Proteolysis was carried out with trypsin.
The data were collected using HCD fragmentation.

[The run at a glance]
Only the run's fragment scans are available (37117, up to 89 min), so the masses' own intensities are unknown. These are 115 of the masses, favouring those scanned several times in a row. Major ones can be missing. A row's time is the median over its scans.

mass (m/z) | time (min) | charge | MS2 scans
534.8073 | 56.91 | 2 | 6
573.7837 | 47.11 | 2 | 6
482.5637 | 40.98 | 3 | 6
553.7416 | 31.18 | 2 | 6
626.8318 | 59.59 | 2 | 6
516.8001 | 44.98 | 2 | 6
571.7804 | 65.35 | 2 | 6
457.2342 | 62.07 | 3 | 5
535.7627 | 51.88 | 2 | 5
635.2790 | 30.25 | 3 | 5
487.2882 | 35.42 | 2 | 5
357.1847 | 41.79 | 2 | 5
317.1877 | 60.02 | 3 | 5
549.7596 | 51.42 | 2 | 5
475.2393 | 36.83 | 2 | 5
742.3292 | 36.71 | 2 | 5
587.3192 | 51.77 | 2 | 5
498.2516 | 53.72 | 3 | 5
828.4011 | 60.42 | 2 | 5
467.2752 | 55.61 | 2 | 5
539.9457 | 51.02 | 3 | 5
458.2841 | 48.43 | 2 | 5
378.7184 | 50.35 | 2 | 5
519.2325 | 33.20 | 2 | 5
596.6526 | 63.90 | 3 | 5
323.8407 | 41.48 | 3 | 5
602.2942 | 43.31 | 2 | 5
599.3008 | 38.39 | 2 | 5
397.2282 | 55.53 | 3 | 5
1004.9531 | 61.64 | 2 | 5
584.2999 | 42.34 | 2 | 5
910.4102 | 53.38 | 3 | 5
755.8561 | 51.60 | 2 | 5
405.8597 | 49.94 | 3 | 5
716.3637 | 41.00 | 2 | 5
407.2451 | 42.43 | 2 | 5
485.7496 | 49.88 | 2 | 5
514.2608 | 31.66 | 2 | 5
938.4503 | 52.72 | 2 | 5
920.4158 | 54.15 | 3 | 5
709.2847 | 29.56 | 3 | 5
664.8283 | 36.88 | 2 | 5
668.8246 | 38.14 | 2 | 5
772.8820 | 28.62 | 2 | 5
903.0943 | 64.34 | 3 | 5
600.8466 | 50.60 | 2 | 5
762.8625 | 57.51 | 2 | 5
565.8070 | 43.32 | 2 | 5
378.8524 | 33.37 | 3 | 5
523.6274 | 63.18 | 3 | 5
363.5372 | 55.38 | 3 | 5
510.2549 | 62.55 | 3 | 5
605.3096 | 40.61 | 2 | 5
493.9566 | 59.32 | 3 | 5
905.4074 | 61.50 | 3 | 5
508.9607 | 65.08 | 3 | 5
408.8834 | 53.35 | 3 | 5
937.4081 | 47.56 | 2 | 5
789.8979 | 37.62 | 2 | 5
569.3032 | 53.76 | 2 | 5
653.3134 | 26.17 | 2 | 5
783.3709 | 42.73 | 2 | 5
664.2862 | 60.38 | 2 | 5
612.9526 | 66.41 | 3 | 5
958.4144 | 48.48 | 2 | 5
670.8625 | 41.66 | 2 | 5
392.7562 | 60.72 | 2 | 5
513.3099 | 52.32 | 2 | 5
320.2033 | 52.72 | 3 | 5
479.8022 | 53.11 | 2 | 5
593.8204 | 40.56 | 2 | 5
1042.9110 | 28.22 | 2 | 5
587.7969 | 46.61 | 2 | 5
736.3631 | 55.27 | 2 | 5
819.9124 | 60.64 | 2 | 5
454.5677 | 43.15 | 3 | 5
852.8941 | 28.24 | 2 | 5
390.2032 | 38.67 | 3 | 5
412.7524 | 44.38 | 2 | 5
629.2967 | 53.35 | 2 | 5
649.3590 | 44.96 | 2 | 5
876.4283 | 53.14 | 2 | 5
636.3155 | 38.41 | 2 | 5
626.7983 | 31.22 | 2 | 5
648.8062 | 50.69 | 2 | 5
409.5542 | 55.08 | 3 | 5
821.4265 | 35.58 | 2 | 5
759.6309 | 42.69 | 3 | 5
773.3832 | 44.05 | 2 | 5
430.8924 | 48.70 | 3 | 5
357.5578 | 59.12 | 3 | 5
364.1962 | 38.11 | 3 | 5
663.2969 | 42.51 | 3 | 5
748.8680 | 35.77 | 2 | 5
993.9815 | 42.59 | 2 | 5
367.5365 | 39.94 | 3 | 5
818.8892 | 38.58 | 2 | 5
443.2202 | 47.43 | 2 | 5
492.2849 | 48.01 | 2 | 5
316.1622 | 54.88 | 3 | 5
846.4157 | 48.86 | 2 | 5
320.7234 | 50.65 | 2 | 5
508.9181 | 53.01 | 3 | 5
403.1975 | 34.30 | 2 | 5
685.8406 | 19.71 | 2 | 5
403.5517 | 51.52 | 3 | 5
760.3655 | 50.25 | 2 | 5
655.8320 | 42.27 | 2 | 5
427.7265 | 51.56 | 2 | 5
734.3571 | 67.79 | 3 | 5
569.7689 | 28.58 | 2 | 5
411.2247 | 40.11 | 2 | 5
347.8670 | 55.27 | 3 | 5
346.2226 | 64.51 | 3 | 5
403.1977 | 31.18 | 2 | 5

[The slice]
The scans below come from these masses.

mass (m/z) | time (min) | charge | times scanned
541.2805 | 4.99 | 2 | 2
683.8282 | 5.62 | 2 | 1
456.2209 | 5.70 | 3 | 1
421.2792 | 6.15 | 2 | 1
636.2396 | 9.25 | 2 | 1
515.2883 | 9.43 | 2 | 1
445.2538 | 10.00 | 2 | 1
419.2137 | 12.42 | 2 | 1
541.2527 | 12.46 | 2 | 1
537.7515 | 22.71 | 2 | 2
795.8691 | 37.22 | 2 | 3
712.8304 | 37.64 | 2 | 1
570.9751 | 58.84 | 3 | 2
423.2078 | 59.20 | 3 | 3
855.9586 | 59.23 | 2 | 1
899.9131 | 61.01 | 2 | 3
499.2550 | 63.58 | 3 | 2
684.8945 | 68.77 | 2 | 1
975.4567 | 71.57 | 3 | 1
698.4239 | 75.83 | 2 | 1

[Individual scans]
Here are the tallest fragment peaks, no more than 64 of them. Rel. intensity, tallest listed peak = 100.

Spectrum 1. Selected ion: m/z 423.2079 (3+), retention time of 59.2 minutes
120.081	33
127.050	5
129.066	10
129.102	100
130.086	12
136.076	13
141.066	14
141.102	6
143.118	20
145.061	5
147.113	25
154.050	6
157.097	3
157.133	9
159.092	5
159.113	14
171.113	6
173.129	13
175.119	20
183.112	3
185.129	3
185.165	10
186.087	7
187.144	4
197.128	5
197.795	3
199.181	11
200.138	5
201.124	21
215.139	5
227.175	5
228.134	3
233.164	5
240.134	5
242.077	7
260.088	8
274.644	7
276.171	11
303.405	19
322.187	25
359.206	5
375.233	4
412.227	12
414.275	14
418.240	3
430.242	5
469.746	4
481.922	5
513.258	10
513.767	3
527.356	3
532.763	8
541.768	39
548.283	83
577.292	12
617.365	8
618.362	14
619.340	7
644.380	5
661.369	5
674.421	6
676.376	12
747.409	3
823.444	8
Likeliest peptide: GGAGSDFKPEFR, near certain, 99%
Annotated peaks:
175.119 → y1
322.187 → y2
548.283 → y4
274.644 → y4^2+
676.376 → y5
823.444 → y6
412.227 → y6^2+
469.746 → y7^2+
513.258 → y8^2+
541.768 → y9^2+
577.292 → y10^2+
186.087 → b3
532.763 → y9-18^2+
242.077 → internal GSD-18
260.088 → internal GSD
120.081 → F immonium

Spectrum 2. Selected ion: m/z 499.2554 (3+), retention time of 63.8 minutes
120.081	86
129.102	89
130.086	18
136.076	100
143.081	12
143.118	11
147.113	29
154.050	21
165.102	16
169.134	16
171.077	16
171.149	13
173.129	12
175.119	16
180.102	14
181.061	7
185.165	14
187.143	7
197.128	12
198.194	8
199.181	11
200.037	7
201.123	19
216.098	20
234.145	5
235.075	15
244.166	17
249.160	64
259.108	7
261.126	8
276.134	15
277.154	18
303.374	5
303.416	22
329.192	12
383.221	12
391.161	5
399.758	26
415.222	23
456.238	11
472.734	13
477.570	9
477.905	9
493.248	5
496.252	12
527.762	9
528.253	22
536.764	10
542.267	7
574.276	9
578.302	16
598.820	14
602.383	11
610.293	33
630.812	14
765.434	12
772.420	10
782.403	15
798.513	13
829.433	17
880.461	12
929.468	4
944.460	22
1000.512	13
Likeliest peptide: YLFQDGPAM(ox)KGPR, very likely, 90%
Annotated peaks:
175.119 → y1
329.192 → y3
165.102 → y3^2+
772.420 → y7
829.433 → y8
415.222 → y8^2+
944.460 → y9
472.734 → y9^2+
536.764 → y10^2+
610.293 → y11^2+
277.154 → b2
765.434 → y8-64
383.221 → y8-64^2+
880.461 → y9-64
527.762 → y10-18^2+
528.253 → y10-17^2+
578.302 → y11-64^2+
249.160 → a2
493.248 → p-18^3+
276.134 → internal FQ
391.161 → internal FQD
120.081 → F immonium
136.076 → Y immonium

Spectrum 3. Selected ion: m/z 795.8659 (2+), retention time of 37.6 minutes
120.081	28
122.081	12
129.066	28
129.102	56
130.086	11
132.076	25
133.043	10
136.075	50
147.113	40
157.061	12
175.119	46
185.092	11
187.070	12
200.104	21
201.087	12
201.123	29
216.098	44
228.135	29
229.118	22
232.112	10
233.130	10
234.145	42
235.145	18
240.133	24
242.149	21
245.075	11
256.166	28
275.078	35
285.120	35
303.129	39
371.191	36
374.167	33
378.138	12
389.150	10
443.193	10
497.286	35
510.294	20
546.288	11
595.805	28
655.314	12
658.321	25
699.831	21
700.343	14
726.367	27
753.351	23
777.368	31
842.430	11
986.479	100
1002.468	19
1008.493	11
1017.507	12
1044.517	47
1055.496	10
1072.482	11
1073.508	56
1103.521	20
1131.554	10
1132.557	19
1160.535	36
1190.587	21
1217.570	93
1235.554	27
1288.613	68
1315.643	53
Likeliest peptide: SSQAGSSPYSEYISK, near certain, 99%
Annotated peaks:
147.113 → y1
234.145 → y2
510.294 → y4
726.367 → y6
986.479 → y8
1073.508 → y9
1160.535 → y10
1217.570 → y11
1288.613 → y12
303.129 → b3
374.167 → b4
129.102 → y1-18
130.086 → y1-17
1055.496 → y9-18
699.831 → y13-18^2+
157.061 → b2-18
285.120 → b3-18
216.098 → internal AGS
753.351 → internal PYSEYI
136.075 → Y immonium

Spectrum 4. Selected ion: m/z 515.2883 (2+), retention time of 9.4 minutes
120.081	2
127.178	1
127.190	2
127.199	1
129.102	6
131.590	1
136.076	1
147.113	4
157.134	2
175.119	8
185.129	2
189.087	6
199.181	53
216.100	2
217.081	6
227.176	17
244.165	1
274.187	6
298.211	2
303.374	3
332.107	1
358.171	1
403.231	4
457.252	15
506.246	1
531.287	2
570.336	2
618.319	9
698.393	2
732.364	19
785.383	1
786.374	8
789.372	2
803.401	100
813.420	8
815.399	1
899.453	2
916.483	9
Likeliest peptide: IIANSQEVR, near certain, 99%
Annotated peaks:
175.119 → y1
274.187 → y2
403.231 → y3
531.287 → y4
618.319 → y5
732.364 → y6
803.401 → y7
916.483 → y8
227.176 → b2
298.211 → b3
358.171 → y6-17^2+
785.383 → y7-18
786.374 → y7-17
899.453 → y8-17
199.181 → a2
157.134 → internal IA-28
185.129 → internal IA
216.100 → internal SQ

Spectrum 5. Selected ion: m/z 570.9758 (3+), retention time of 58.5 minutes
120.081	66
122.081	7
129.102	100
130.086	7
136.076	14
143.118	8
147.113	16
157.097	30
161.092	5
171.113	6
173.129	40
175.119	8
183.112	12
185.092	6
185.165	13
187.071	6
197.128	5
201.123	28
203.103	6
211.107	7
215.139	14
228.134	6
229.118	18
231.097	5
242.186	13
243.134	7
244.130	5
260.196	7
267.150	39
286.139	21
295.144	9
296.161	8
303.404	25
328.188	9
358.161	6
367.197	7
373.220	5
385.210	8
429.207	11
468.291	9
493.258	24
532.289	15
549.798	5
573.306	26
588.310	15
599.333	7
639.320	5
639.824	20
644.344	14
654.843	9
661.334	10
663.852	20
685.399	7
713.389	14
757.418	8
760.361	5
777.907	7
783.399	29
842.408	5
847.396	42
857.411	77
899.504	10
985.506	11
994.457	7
Likeliest peptide: GVEVEVIKPGDGGTPTR, near certain, 99%
Annotated peaks:
175.119 → y1
373.220 → y3
588.310 → y6
760.361 → y8
857.411 → y9
429.207 → y9^2+
985.506 → y10
493.258 → y10^2+
549.798 → y11^2+
599.333 → y12^2+
663.852 → y13^2+
713.389 → y14^2+
777.907 → y15^2+
157.097 → b2
286.139 → b3
385.210 → b4
654.843 → y13-18^2+
367.197 → b4-18
661.334 → b14-17^2+
129.102 → a2
328.188 → internal VEV
358.161 → internal EVE

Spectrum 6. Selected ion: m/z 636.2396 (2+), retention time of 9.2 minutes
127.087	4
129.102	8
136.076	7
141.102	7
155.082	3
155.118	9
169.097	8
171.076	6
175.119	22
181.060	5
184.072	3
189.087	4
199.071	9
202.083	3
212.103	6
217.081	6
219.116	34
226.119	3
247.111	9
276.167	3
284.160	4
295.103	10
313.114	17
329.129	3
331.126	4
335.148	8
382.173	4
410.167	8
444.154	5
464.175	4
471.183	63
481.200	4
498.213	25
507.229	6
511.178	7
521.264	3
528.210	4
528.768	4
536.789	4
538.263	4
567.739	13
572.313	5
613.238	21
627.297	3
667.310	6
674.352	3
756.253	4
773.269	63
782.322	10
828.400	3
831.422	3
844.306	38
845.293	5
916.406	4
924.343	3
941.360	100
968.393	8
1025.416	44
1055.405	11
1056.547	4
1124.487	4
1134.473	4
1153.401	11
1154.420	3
Likeliest peptide: ESNPAC(cam)DYC(cam)R, near certain, 99%
Annotated peaks:
175.119 → y1
335.148 → y2
498.213 → y3
613.238 → y4
773.269 → y5
844.306 → y6
941.360 → y7
471.183 → y7^2+
1055.405 → y8
528.210 → y8^2+
217.081 → b2
331.126 → b3
199.071 → b2-18
313.114 → b3-18
410.167 → b4-18
481.200 → b5-18
756.253 → b7-18
189.087 → a2
141.102 → internal PA-28
169.097 → internal PA
184.072 → internal SN-18
202.083 → internal SN
212.103 → internal NP
329.129 → internal PAC(cam)
444.154 → internal PAC(cam)D
136.076 → Y immonium

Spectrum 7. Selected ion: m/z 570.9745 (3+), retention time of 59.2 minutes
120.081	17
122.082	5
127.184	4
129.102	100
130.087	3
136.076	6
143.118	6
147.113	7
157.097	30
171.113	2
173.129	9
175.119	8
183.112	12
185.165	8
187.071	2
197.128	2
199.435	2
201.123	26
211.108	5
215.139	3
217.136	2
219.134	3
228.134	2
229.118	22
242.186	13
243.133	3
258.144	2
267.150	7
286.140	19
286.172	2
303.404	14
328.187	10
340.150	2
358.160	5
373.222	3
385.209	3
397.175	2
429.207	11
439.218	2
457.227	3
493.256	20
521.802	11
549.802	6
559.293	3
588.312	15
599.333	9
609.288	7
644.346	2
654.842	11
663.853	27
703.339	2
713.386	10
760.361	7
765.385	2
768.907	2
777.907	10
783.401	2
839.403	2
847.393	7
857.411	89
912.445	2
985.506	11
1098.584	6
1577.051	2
Same precursor as scan 5. The peaks in common include scan 5's y9^2+, y10, y10^2+, y11^2+, y12^2+, y13^2+, y14^2+ and y15^2+.
Likeliest peptide: GVEVEVIKPGDGGTPTR, near certain, 99%
Annotated peaks:
175.119 → y1
373.222 → y3
588.312 → y6
703.339 → y7
760.361 → y8
857.411 → y9
429.207 → y9^2+
985.506 → y10
493.256 → y10^2+
1098.584 → y11
549.802 → y11^2+
599.333 → y12^2+
663.853 → y13^2+
713.386 → y14^2+
777.907 → y15^2+
157.097 → b2
286.140 → b3
385.209 → b4
768.907 → b16^2+
839.403 → y9-18
654.842 → y13-18^2+
129.102 → a2
258.144 → a3
201.123 → internal VE-28
211.108 → internal VE-18
229.118 → internal VE
242.186 → internal IK
328.187 → internal VEV
340.150 → internal EVE-18
358.160 → internal EVE
457.227 → internal VEVE

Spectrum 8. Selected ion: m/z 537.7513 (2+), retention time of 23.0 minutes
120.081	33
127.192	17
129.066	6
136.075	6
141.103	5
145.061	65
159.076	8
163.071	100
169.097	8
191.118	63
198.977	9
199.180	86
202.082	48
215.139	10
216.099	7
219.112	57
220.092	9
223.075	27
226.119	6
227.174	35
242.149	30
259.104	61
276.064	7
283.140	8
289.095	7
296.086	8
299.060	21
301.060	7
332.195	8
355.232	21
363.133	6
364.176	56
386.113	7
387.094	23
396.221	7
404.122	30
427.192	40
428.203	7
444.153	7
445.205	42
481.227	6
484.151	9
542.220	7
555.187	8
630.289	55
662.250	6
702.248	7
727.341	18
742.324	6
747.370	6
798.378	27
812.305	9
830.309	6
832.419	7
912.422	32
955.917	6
Likeliest peptide: LLQC(cam)DPAGGSG, near certain, 99%
Annotated peaks:
163.071 → y2
220.092 → y3
445.205 → y6
227.174 → b2
355.232 → b3
630.289 → b5
727.341 → b6
798.378 → b7
912.422 → b9
145.061 → y2-18
202.082 → y3-18
259.104 → y4-18
427.192 → y6-18
542.220 → y7-18
702.248 → y8-18
830.309 → y9-18
199.180 → a2
129.066 → internal AG
141.103 → internal PA-28
169.097 → internal PA
226.119 → internal PAG
242.149 → internal LQ
276.064 → internal C(cam)D
283.140 → internal PAGG
289.095 → internal QC(cam)
404.122 → internal QC(cam)D
444.153 → internal C(cam)DPA

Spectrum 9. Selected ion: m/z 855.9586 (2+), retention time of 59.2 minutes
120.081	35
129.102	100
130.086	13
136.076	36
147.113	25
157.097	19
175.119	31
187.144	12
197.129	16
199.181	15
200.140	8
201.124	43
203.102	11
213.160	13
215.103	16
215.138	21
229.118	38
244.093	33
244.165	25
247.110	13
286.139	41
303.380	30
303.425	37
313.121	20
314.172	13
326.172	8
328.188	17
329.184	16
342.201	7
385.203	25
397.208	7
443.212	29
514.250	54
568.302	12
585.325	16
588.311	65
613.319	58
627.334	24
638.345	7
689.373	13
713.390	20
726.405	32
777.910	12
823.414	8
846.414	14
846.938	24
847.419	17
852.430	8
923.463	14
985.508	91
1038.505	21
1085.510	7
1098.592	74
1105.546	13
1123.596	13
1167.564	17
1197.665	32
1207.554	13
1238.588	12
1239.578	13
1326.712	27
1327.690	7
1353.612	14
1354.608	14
The same neutral mass as scan 7, in a different charge state and at about the same time. The peaks in common include that scan's b2, b3, y1, y6, y10, y11, y14^2+ and y15^2+.
Likeliest peptide: GVEVEVIKPGDGGTPTR, near certain, 99%
Annotated peaks:
175.119 → y1
588.311 → y6
985.508 → y10
1098.592 → y11
1197.665 → y12
1326.712 → y13
713.390 → y14^2+
777.910 → y15^2+
157.097 → b2
286.139 → b3
514.250 → b5
613.319 → b6
726.405 → b7
1123.596 → b11
129.102 → a2
585.325 → a6
201.124 → internal VE-28
213.160 → internal VI
229.118 → internal VE
328.188 → internal VEV
342.201 → internal EVI

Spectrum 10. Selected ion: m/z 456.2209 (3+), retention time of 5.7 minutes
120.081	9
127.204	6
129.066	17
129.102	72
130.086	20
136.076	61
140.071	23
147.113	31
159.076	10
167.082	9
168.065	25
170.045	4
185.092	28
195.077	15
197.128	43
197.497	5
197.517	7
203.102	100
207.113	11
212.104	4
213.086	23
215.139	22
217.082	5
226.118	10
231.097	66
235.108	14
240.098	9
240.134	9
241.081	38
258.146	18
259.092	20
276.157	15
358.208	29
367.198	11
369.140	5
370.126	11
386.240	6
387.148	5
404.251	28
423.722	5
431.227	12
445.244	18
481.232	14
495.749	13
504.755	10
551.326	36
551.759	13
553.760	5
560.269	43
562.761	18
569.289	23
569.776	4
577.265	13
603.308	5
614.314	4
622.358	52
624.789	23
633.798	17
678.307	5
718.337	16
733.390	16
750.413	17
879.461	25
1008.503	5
Likeliest peptide: EIYDKDSASPNK, near certain, 99%
Annotated peaks:
147.113 → y1
358.208 → y3
445.244 → y4
603.308 → y6
718.337 → y7
423.722 → y8^2+
481.232 → y9^2+
562.761 → y10^2+
553.760 → b10^2+
129.102 → y1-18
130.086 → y1-17
215.139 → a2
136.076 → Y immonium

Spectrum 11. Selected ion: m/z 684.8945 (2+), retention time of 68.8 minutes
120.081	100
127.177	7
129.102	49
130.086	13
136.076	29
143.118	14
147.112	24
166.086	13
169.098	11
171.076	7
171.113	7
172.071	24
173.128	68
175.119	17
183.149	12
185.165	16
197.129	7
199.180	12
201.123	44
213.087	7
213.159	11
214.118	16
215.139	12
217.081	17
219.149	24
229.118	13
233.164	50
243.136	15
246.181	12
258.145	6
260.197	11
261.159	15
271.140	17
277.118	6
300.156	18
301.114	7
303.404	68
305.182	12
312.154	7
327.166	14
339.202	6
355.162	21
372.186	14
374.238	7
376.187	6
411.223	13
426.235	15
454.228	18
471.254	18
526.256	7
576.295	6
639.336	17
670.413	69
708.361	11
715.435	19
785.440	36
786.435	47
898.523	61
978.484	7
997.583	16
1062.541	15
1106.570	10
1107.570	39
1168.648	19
Likeliest peptide: SLGNVIDPVDVIK, near certain, 99%
Annotated peaks:
147.112 → y1
260.197 → y2
670.413 → y6
785.440 → y7
898.523 → y8
997.583 → y9
1168.648 → y11
201.123 → b2
258.145 → b3
372.186 → b4
471.254 → b5
129.102 → y1-18
130.086 → y1-17
355.162 → b4-17
454.228 → b5-17
173.128 → a2
271.140 → internal GNV
312.154 → internal DPV
411.223 → internal PVDV

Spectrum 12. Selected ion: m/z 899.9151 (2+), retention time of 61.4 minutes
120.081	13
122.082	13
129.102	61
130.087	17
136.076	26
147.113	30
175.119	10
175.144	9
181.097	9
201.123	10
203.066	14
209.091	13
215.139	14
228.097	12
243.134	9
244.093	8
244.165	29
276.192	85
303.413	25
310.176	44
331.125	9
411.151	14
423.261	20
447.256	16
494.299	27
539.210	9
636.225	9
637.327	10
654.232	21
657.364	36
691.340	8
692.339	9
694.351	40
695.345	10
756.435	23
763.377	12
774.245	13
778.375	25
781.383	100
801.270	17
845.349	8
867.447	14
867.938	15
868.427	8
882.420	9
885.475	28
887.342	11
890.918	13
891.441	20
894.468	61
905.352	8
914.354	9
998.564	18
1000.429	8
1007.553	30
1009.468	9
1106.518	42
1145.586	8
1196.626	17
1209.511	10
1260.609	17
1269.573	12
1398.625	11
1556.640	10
Likeliest peptide: (pyro)-QPSDQDM(ox)LEVYALYK, near certain, 99%
Annotated peaks:
147.113 → y1
310.176 → y2
423.261 → y3
494.299 → y4
657.364 → y5
756.435 → y6
885.475 → y7
998.564 → y8
1145.586 → y9
1260.609 → y10
209.091 → b2
411.151 → b4
539.210 → b5
654.232 → b6
801.270 → b7
914.354 → b8
129.102 → y1-18
130.087 → y1-17
867.447 → y7-18
1196.626 → y10-64
636.225 → b6-18
181.097 → a2
890.918 → p-18^2+
331.125 → internal SDQ
136.076 → Y immonium

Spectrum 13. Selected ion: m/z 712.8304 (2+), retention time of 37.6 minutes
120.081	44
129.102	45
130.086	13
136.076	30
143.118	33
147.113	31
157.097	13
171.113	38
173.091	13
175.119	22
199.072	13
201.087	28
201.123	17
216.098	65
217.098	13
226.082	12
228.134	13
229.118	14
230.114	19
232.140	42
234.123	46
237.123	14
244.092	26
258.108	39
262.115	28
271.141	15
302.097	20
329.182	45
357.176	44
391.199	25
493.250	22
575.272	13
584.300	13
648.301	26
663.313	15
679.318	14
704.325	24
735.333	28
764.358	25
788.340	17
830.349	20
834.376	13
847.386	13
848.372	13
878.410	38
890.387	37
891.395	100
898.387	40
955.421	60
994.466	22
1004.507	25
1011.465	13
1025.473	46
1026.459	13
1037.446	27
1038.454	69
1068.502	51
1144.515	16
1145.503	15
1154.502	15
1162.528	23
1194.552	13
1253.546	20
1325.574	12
Likeliest peptide: VGNEFNTC(cam)QLDK, near certain, 99%
Annotated peaks:
147.113 → y1
663.313 → y5
764.358 → y6
878.410 → y7
1025.473 → y8
1154.502 → y9
1325.574 → y11
157.097 → b2
271.141 → b3
130.086 → y1-17
1145.503 → b10-18
129.102 → a2
357.176 → internal QLD
120.081 → F immonium

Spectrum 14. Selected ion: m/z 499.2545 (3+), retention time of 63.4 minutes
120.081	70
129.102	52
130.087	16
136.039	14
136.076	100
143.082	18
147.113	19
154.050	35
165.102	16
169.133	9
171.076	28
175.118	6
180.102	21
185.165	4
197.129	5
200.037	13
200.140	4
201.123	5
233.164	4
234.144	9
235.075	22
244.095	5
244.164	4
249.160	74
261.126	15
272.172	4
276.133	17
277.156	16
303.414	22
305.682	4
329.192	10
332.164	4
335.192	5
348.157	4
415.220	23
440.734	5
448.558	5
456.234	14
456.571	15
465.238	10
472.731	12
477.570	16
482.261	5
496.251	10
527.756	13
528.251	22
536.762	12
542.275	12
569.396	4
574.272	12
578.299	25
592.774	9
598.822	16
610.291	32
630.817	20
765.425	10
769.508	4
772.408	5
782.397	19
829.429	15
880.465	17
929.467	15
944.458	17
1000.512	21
The same precursor as scan 2 and at about the same time. Recurring here: that scan's y3^2+, y7, y8, y8^2+, y9, y9^2+, y10^2+ and y11^2+.
Likeliest peptide: YLFQDGPAM(ox)KGPR, very likely, 90%
Annotated peaks:
175.118 → y1
272.172 → y2
329.192 → y3
165.102 → y3^2+
772.408 → y7
829.429 → y8
415.220 → y8^2+
944.458 → y9
472.731 → y9^2+
536.762 → y10^2+
610.291 → y11^2+
277.156 → b2
880.465 → y9-64
440.734 → y9-64^2+
527.756 → y10-18^2+
528.251 → y10-17^2+
578.299 → y11-64^2+
249.160 → a2
276.133 → internal FQ
120.081 → F immonium
136.076 → Y immonium

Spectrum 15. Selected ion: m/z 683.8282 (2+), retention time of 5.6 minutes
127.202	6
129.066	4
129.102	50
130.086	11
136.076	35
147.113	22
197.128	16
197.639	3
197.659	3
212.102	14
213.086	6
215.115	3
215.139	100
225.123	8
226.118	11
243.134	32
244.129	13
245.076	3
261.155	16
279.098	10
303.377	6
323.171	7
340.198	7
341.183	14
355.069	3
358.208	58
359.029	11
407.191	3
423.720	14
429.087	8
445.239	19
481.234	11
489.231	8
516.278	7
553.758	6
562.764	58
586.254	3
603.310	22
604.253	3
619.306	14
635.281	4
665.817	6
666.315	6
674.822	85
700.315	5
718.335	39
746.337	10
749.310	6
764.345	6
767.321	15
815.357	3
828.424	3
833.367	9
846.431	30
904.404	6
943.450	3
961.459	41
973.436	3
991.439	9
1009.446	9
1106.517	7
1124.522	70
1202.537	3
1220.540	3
Same neutral mass as scan 10, in a different charge state and at about the same time. The peaks in common include that scan's y1, y3, y4, y6, y7, y8^2+, y9^2+ and y10^2+.
Likeliest peptide: EIYDKDSASPNK, near certain, 99%
Annotated peaks:
147.113 → y1
261.155 → y2
358.208 → y3
445.239 → y4
516.278 → y5
603.310 → y6
718.335 → y7
846.431 → y8
423.720 → y8^2+
961.459 → y9
481.234 → y9^2+
1124.522 → y10
562.764 → y10^2+
619.306 → y11^2+
243.134 → b2
764.345 → b6
1009.446 → b9
553.758 → b10^2+
1220.540 → b11
129.102 → y1-18
130.086 → y1-17
244.129 → y2-17
340.198 → y3-18
341.183 → y3-17
828.424 → y8-18
943.450 → y9-18
225.123 → b2-18
746.337 → b6-18
833.367 → b7-18
904.404 → b8-18
991.439 → b9-18
1202.537 → b11-18
215.139 → a2
674.822 → p-18^2+
212.102 → internal PN
279.098 → internal YD
407.191 → internal YDK
136.076 → Y immonium

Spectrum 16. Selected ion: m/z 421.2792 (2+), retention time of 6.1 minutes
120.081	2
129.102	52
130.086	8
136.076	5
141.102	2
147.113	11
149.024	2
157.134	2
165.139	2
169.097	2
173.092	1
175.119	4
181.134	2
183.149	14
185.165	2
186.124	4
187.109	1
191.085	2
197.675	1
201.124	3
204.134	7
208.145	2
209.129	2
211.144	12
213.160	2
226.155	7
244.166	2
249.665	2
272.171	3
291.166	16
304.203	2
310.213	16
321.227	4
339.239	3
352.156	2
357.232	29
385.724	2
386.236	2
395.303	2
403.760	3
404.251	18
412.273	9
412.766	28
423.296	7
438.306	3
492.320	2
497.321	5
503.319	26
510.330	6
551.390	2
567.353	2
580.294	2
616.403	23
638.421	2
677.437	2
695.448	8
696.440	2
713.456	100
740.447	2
Likeliest peptide: KPIVLSGK, near certain, 99%
Annotated peaks:
147.113 → y1
204.134 → y2
291.166 → y3
404.251 → y4
503.319 → y5
616.403 → y6
713.456 → y7
357.232 → y7^2+
226.155 → b2
339.239 → b3
438.306 → b4
551.390 → b5
638.421 → b6
695.448 → b7
129.102 → y1-18
130.086 → y1-17
186.124 → y2-18
187.109 → y2-17
386.236 → y4-18
208.145 → b2-18
209.129 → b2-17
321.227 → b3-18
211.144 → b4-17^2+
677.437 → b7-18
412.273 → p-18^2+
412.766 → p-17^2+
185.165 → internal IV-28
201.124 → internal LS
213.160 → internal IV
310.213 → internal PIV
423.296 → internal PIVL
510.330 → internal PIVLS
567.353 → internal PIVLSG

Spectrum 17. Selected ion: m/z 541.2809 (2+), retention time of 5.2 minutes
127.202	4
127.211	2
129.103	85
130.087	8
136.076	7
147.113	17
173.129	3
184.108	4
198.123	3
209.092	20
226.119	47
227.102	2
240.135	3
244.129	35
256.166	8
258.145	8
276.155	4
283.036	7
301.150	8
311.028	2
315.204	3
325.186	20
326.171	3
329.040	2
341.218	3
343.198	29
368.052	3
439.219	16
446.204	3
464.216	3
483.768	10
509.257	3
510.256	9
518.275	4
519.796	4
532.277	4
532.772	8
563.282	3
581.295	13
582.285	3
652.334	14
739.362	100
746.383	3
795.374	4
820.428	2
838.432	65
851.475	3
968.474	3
Likeliest peptide: DKVSAAAYEK, near certain, 99%
Annotated peaks:
147.113 → y1
276.155 → y2
439.219 → y3
510.256 → y4
581.295 → y5
652.334 → y6
739.362 → y7
838.432 → y8
483.768 → y9^2+
244.129 → b2
343.198 → b3
129.103 → y1-18
130.087 → y1-17
258.145 → y2-18
563.282 → y5-18
820.428 → y8-18
226.119 → b2-18
227.102 → b2-17
325.186 → b3-18
326.171 → b3-17
315.204 → a3
532.277 → p-18^2+
532.772 → p-17^2+
301.150 → internal SAAA
136.076 → Y immonium

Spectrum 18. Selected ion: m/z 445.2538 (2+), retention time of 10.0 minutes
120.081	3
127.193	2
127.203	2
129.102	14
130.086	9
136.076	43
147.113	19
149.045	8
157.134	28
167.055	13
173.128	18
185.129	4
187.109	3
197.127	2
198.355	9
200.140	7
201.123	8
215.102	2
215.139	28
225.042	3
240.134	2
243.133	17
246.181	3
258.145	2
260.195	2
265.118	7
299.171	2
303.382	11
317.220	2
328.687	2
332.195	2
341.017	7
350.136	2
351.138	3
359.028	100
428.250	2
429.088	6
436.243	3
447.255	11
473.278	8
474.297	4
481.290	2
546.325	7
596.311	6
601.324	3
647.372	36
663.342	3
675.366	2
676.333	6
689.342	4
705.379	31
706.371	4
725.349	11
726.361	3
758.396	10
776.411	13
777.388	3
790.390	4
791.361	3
Likeliest peptide: LETVGSGVK, very likely, 95%
Annotated peaks:
147.113 → y1
246.181 → y2
447.255 → y5
546.325 → y6
647.372 → y7
776.411 → y8
243.133 → b2
129.102 → y1-18
130.086 → y1-17
187.109 → y4-17^2+
758.396 → y8-18
215.139 → a2
436.243 → p-18^2+
240.134 → internal TVG-18
258.145 → internal TVG

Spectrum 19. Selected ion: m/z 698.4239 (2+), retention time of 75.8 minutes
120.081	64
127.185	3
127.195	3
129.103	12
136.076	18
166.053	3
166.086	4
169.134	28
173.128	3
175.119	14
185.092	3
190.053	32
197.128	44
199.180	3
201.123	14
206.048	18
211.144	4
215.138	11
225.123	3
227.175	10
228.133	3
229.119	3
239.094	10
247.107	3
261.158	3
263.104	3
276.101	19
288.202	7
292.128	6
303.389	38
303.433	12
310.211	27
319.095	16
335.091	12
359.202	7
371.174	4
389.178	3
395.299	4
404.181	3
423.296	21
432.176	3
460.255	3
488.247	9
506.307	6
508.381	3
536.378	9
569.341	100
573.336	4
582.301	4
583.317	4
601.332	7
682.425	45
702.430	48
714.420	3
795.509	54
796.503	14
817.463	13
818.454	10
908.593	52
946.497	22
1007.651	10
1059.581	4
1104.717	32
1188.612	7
Likeliest peptide: SGFPVILLPLPSR, near certain, 99%
Annotated peaks:
175.119 → y1
359.202 → y3
569.341 → y5
682.425 → y6
795.509 → y7
908.593 → y8
1007.651 → y9
1104.717 → y10
292.128 → b3
389.178 → b4
488.247 → b5
601.332 → b6
714.420 → b7
371.174 → b4-18
583.317 → b6-18
460.255 → a5
573.336 → a6
169.134 → internal PV-28
185.092 → internal PS
197.128 → internal PV
199.180 → internal IL-28
211.144 → internal LP
227.175 → internal IL
310.211 → internal PVI
423.296 → internal PVIL
536.378 → internal PVILL
120.081 → F immonium

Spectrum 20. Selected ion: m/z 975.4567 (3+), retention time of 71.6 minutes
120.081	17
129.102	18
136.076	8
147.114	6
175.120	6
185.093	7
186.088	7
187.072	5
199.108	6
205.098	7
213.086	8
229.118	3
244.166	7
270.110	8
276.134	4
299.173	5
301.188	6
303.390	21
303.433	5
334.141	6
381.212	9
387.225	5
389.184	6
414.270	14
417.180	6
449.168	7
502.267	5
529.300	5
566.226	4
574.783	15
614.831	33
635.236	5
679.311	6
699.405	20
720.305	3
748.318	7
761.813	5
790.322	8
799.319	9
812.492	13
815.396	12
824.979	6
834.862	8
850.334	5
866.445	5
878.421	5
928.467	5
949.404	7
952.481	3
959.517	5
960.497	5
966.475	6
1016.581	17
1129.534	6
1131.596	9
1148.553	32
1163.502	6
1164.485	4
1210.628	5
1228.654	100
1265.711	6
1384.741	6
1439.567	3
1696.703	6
Likeliest peptide: FGEDGEIKDGDM(ox)ETGVPDGFLGLDIGPK, near certain, 99%
Annotated peaks:
147.114 → y1
244.166 → y2
301.188 → y3
414.270 → y4
529.300 → y5
699.405 → y7
812.492 → y8
1016.581 → y10
1131.596 → y11
1228.654 → y12
614.831 → y12^2+
1384.741 → y14
205.098 → b2
334.141 → b3
449.168 → b4
635.236 → b6
748.318 → b7
1163.502 → b11
1439.567 → b13
799.319 → b15^2+
1696.703 → b16
129.102 → y1-18
761.813 → b14-18^2+
790.322 → b15-18^2+
185.093 → internal PD-28
187.072 → internal GE
213.086 → internal PD
229.118 → internal LD
270.110 → internal PDG
417.180 → internal PDGF
120.081 → F immonium

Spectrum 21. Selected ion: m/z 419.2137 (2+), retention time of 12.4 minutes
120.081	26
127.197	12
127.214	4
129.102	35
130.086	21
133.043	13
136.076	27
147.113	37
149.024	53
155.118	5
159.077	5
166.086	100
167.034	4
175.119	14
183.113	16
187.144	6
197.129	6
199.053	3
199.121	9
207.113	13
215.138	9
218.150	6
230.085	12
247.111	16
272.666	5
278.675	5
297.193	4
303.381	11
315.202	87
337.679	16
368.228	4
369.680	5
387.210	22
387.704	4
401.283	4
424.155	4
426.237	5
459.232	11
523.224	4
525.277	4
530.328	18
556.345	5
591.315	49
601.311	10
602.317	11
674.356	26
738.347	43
Likeliest peptide: VM(ox)FEPAK, near certain, 99%
Annotated peaks:
147.113 → y1
218.150 → y2
315.202 → y3
591.315 → y5
738.347 → y6
369.680 → y6^2+
247.111 → b2
523.224 → b4
129.102 → y1-18
130.086 → y1-17
297.193 → y3-18
426.237 → y4-18
674.356 → y6-64
337.679 → y6-64^2+
183.113 → b2-64
424.155 → internal M(ox)FE
120.081 → F immonium

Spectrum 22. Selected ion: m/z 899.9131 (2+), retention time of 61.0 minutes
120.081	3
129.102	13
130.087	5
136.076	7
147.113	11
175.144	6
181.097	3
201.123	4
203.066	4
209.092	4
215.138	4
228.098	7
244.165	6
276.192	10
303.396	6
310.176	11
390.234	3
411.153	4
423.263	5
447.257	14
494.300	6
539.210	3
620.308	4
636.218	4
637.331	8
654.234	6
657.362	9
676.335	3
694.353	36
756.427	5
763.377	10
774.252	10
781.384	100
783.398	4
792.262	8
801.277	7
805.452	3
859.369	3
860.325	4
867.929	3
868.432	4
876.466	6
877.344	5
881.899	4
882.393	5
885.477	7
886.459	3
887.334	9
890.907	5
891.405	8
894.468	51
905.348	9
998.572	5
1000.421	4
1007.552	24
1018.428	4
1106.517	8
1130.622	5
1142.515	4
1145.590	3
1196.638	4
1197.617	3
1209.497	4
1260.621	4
The same precursor as scan 12 and at about the same time. Recurring here: that scan's y3, y4, y5, y6, y7, y8, y9 and y10.
Likeliest peptide: (pyro)-QPSDQDM(ox)LEVYALYK, near certain, 99%
Annotated peaks:
147.113 → y1
310.176 → y2
423.263 → y3
494.300 → y4
657.362 → y5
756.427 → y6
885.477 → y7
998.572 → y8
1145.590 → y9
1260.621 → y10
209.092 → b2
411.153 → b4
539.210 → b5
654.234 → b6
801.277 → b7
129.102 → y1-18
130.087 → y1-17
868.432 → y7-17
636.218 → b6-18
181.097 → a2
890.907 → p-18^2+
891.405 → p-17^2+
136.076 → Y immonium

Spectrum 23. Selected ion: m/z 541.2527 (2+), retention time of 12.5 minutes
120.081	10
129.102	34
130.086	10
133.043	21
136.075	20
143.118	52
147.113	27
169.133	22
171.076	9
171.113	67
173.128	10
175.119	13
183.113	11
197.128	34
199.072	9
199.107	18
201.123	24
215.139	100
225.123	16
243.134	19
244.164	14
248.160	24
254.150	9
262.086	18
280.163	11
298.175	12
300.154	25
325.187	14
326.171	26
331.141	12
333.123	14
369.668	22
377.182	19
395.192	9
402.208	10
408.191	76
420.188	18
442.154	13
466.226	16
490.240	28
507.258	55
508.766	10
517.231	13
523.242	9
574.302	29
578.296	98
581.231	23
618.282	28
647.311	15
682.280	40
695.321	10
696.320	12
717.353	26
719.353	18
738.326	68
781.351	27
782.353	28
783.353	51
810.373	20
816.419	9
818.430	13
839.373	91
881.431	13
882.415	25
Likeliest peptide: ELTC(cam)AVC(cam)TK, near certain, 99%
Annotated peaks:
147.113 → y1
248.160 → y2
408.191 → y3
507.258 → y4
578.296 → y5
738.326 → y6
369.668 → y6^2+
839.373 → y7
420.188 → y7^2+
243.134 → b2
129.102 → y1-18
130.086 → y1-17
225.123 → b2-18
326.171 → b3-18
215.139 → a2
143.118 → internal AV-28
171.113 → internal AV
262.086 → internal TC(cam)
331.141 → internal C(cam)AV
333.123 → internal TC(cam)A
133.043 → C(cam) immonium

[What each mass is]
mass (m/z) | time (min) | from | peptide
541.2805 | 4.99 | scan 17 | DKVSAAAYEK
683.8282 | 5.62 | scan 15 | EIYDKDSASPNK
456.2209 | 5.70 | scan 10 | EIYDKDSASPNK
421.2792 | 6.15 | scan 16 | KPIVLSGK
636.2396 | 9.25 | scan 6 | ESNPAC(cam)DYC(cam)R
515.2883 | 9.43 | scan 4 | IIANSQEVR
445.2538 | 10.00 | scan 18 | LETVGSGVK
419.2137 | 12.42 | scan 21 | VM(ox)FEPAK
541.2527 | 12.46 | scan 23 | ELTC(cam)AVC(cam)TK
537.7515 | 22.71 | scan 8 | LLQC(cam)DPAGGSG
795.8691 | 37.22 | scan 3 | SSQAGSSPYSEYISK
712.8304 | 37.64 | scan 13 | VGNEFNTC(cam)QLDK
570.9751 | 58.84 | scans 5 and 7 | GVEVEVIKPGDGGTPTR
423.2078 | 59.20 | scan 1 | GGAGSDFKPEFR
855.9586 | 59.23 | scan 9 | GVEVEVIKPGDGGTPTR
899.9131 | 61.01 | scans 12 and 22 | (pyro)-QPSDQDM(ox)LEVYALYK
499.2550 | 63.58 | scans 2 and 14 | YLFQDGPAM(ox)KGPR
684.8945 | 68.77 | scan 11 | SLGNVIDPVDVIK
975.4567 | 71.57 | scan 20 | FGEDGEIKDGDM(ox)ETGVPDGFLGLDIGPK
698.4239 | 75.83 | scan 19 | SGFPVILLPLPSR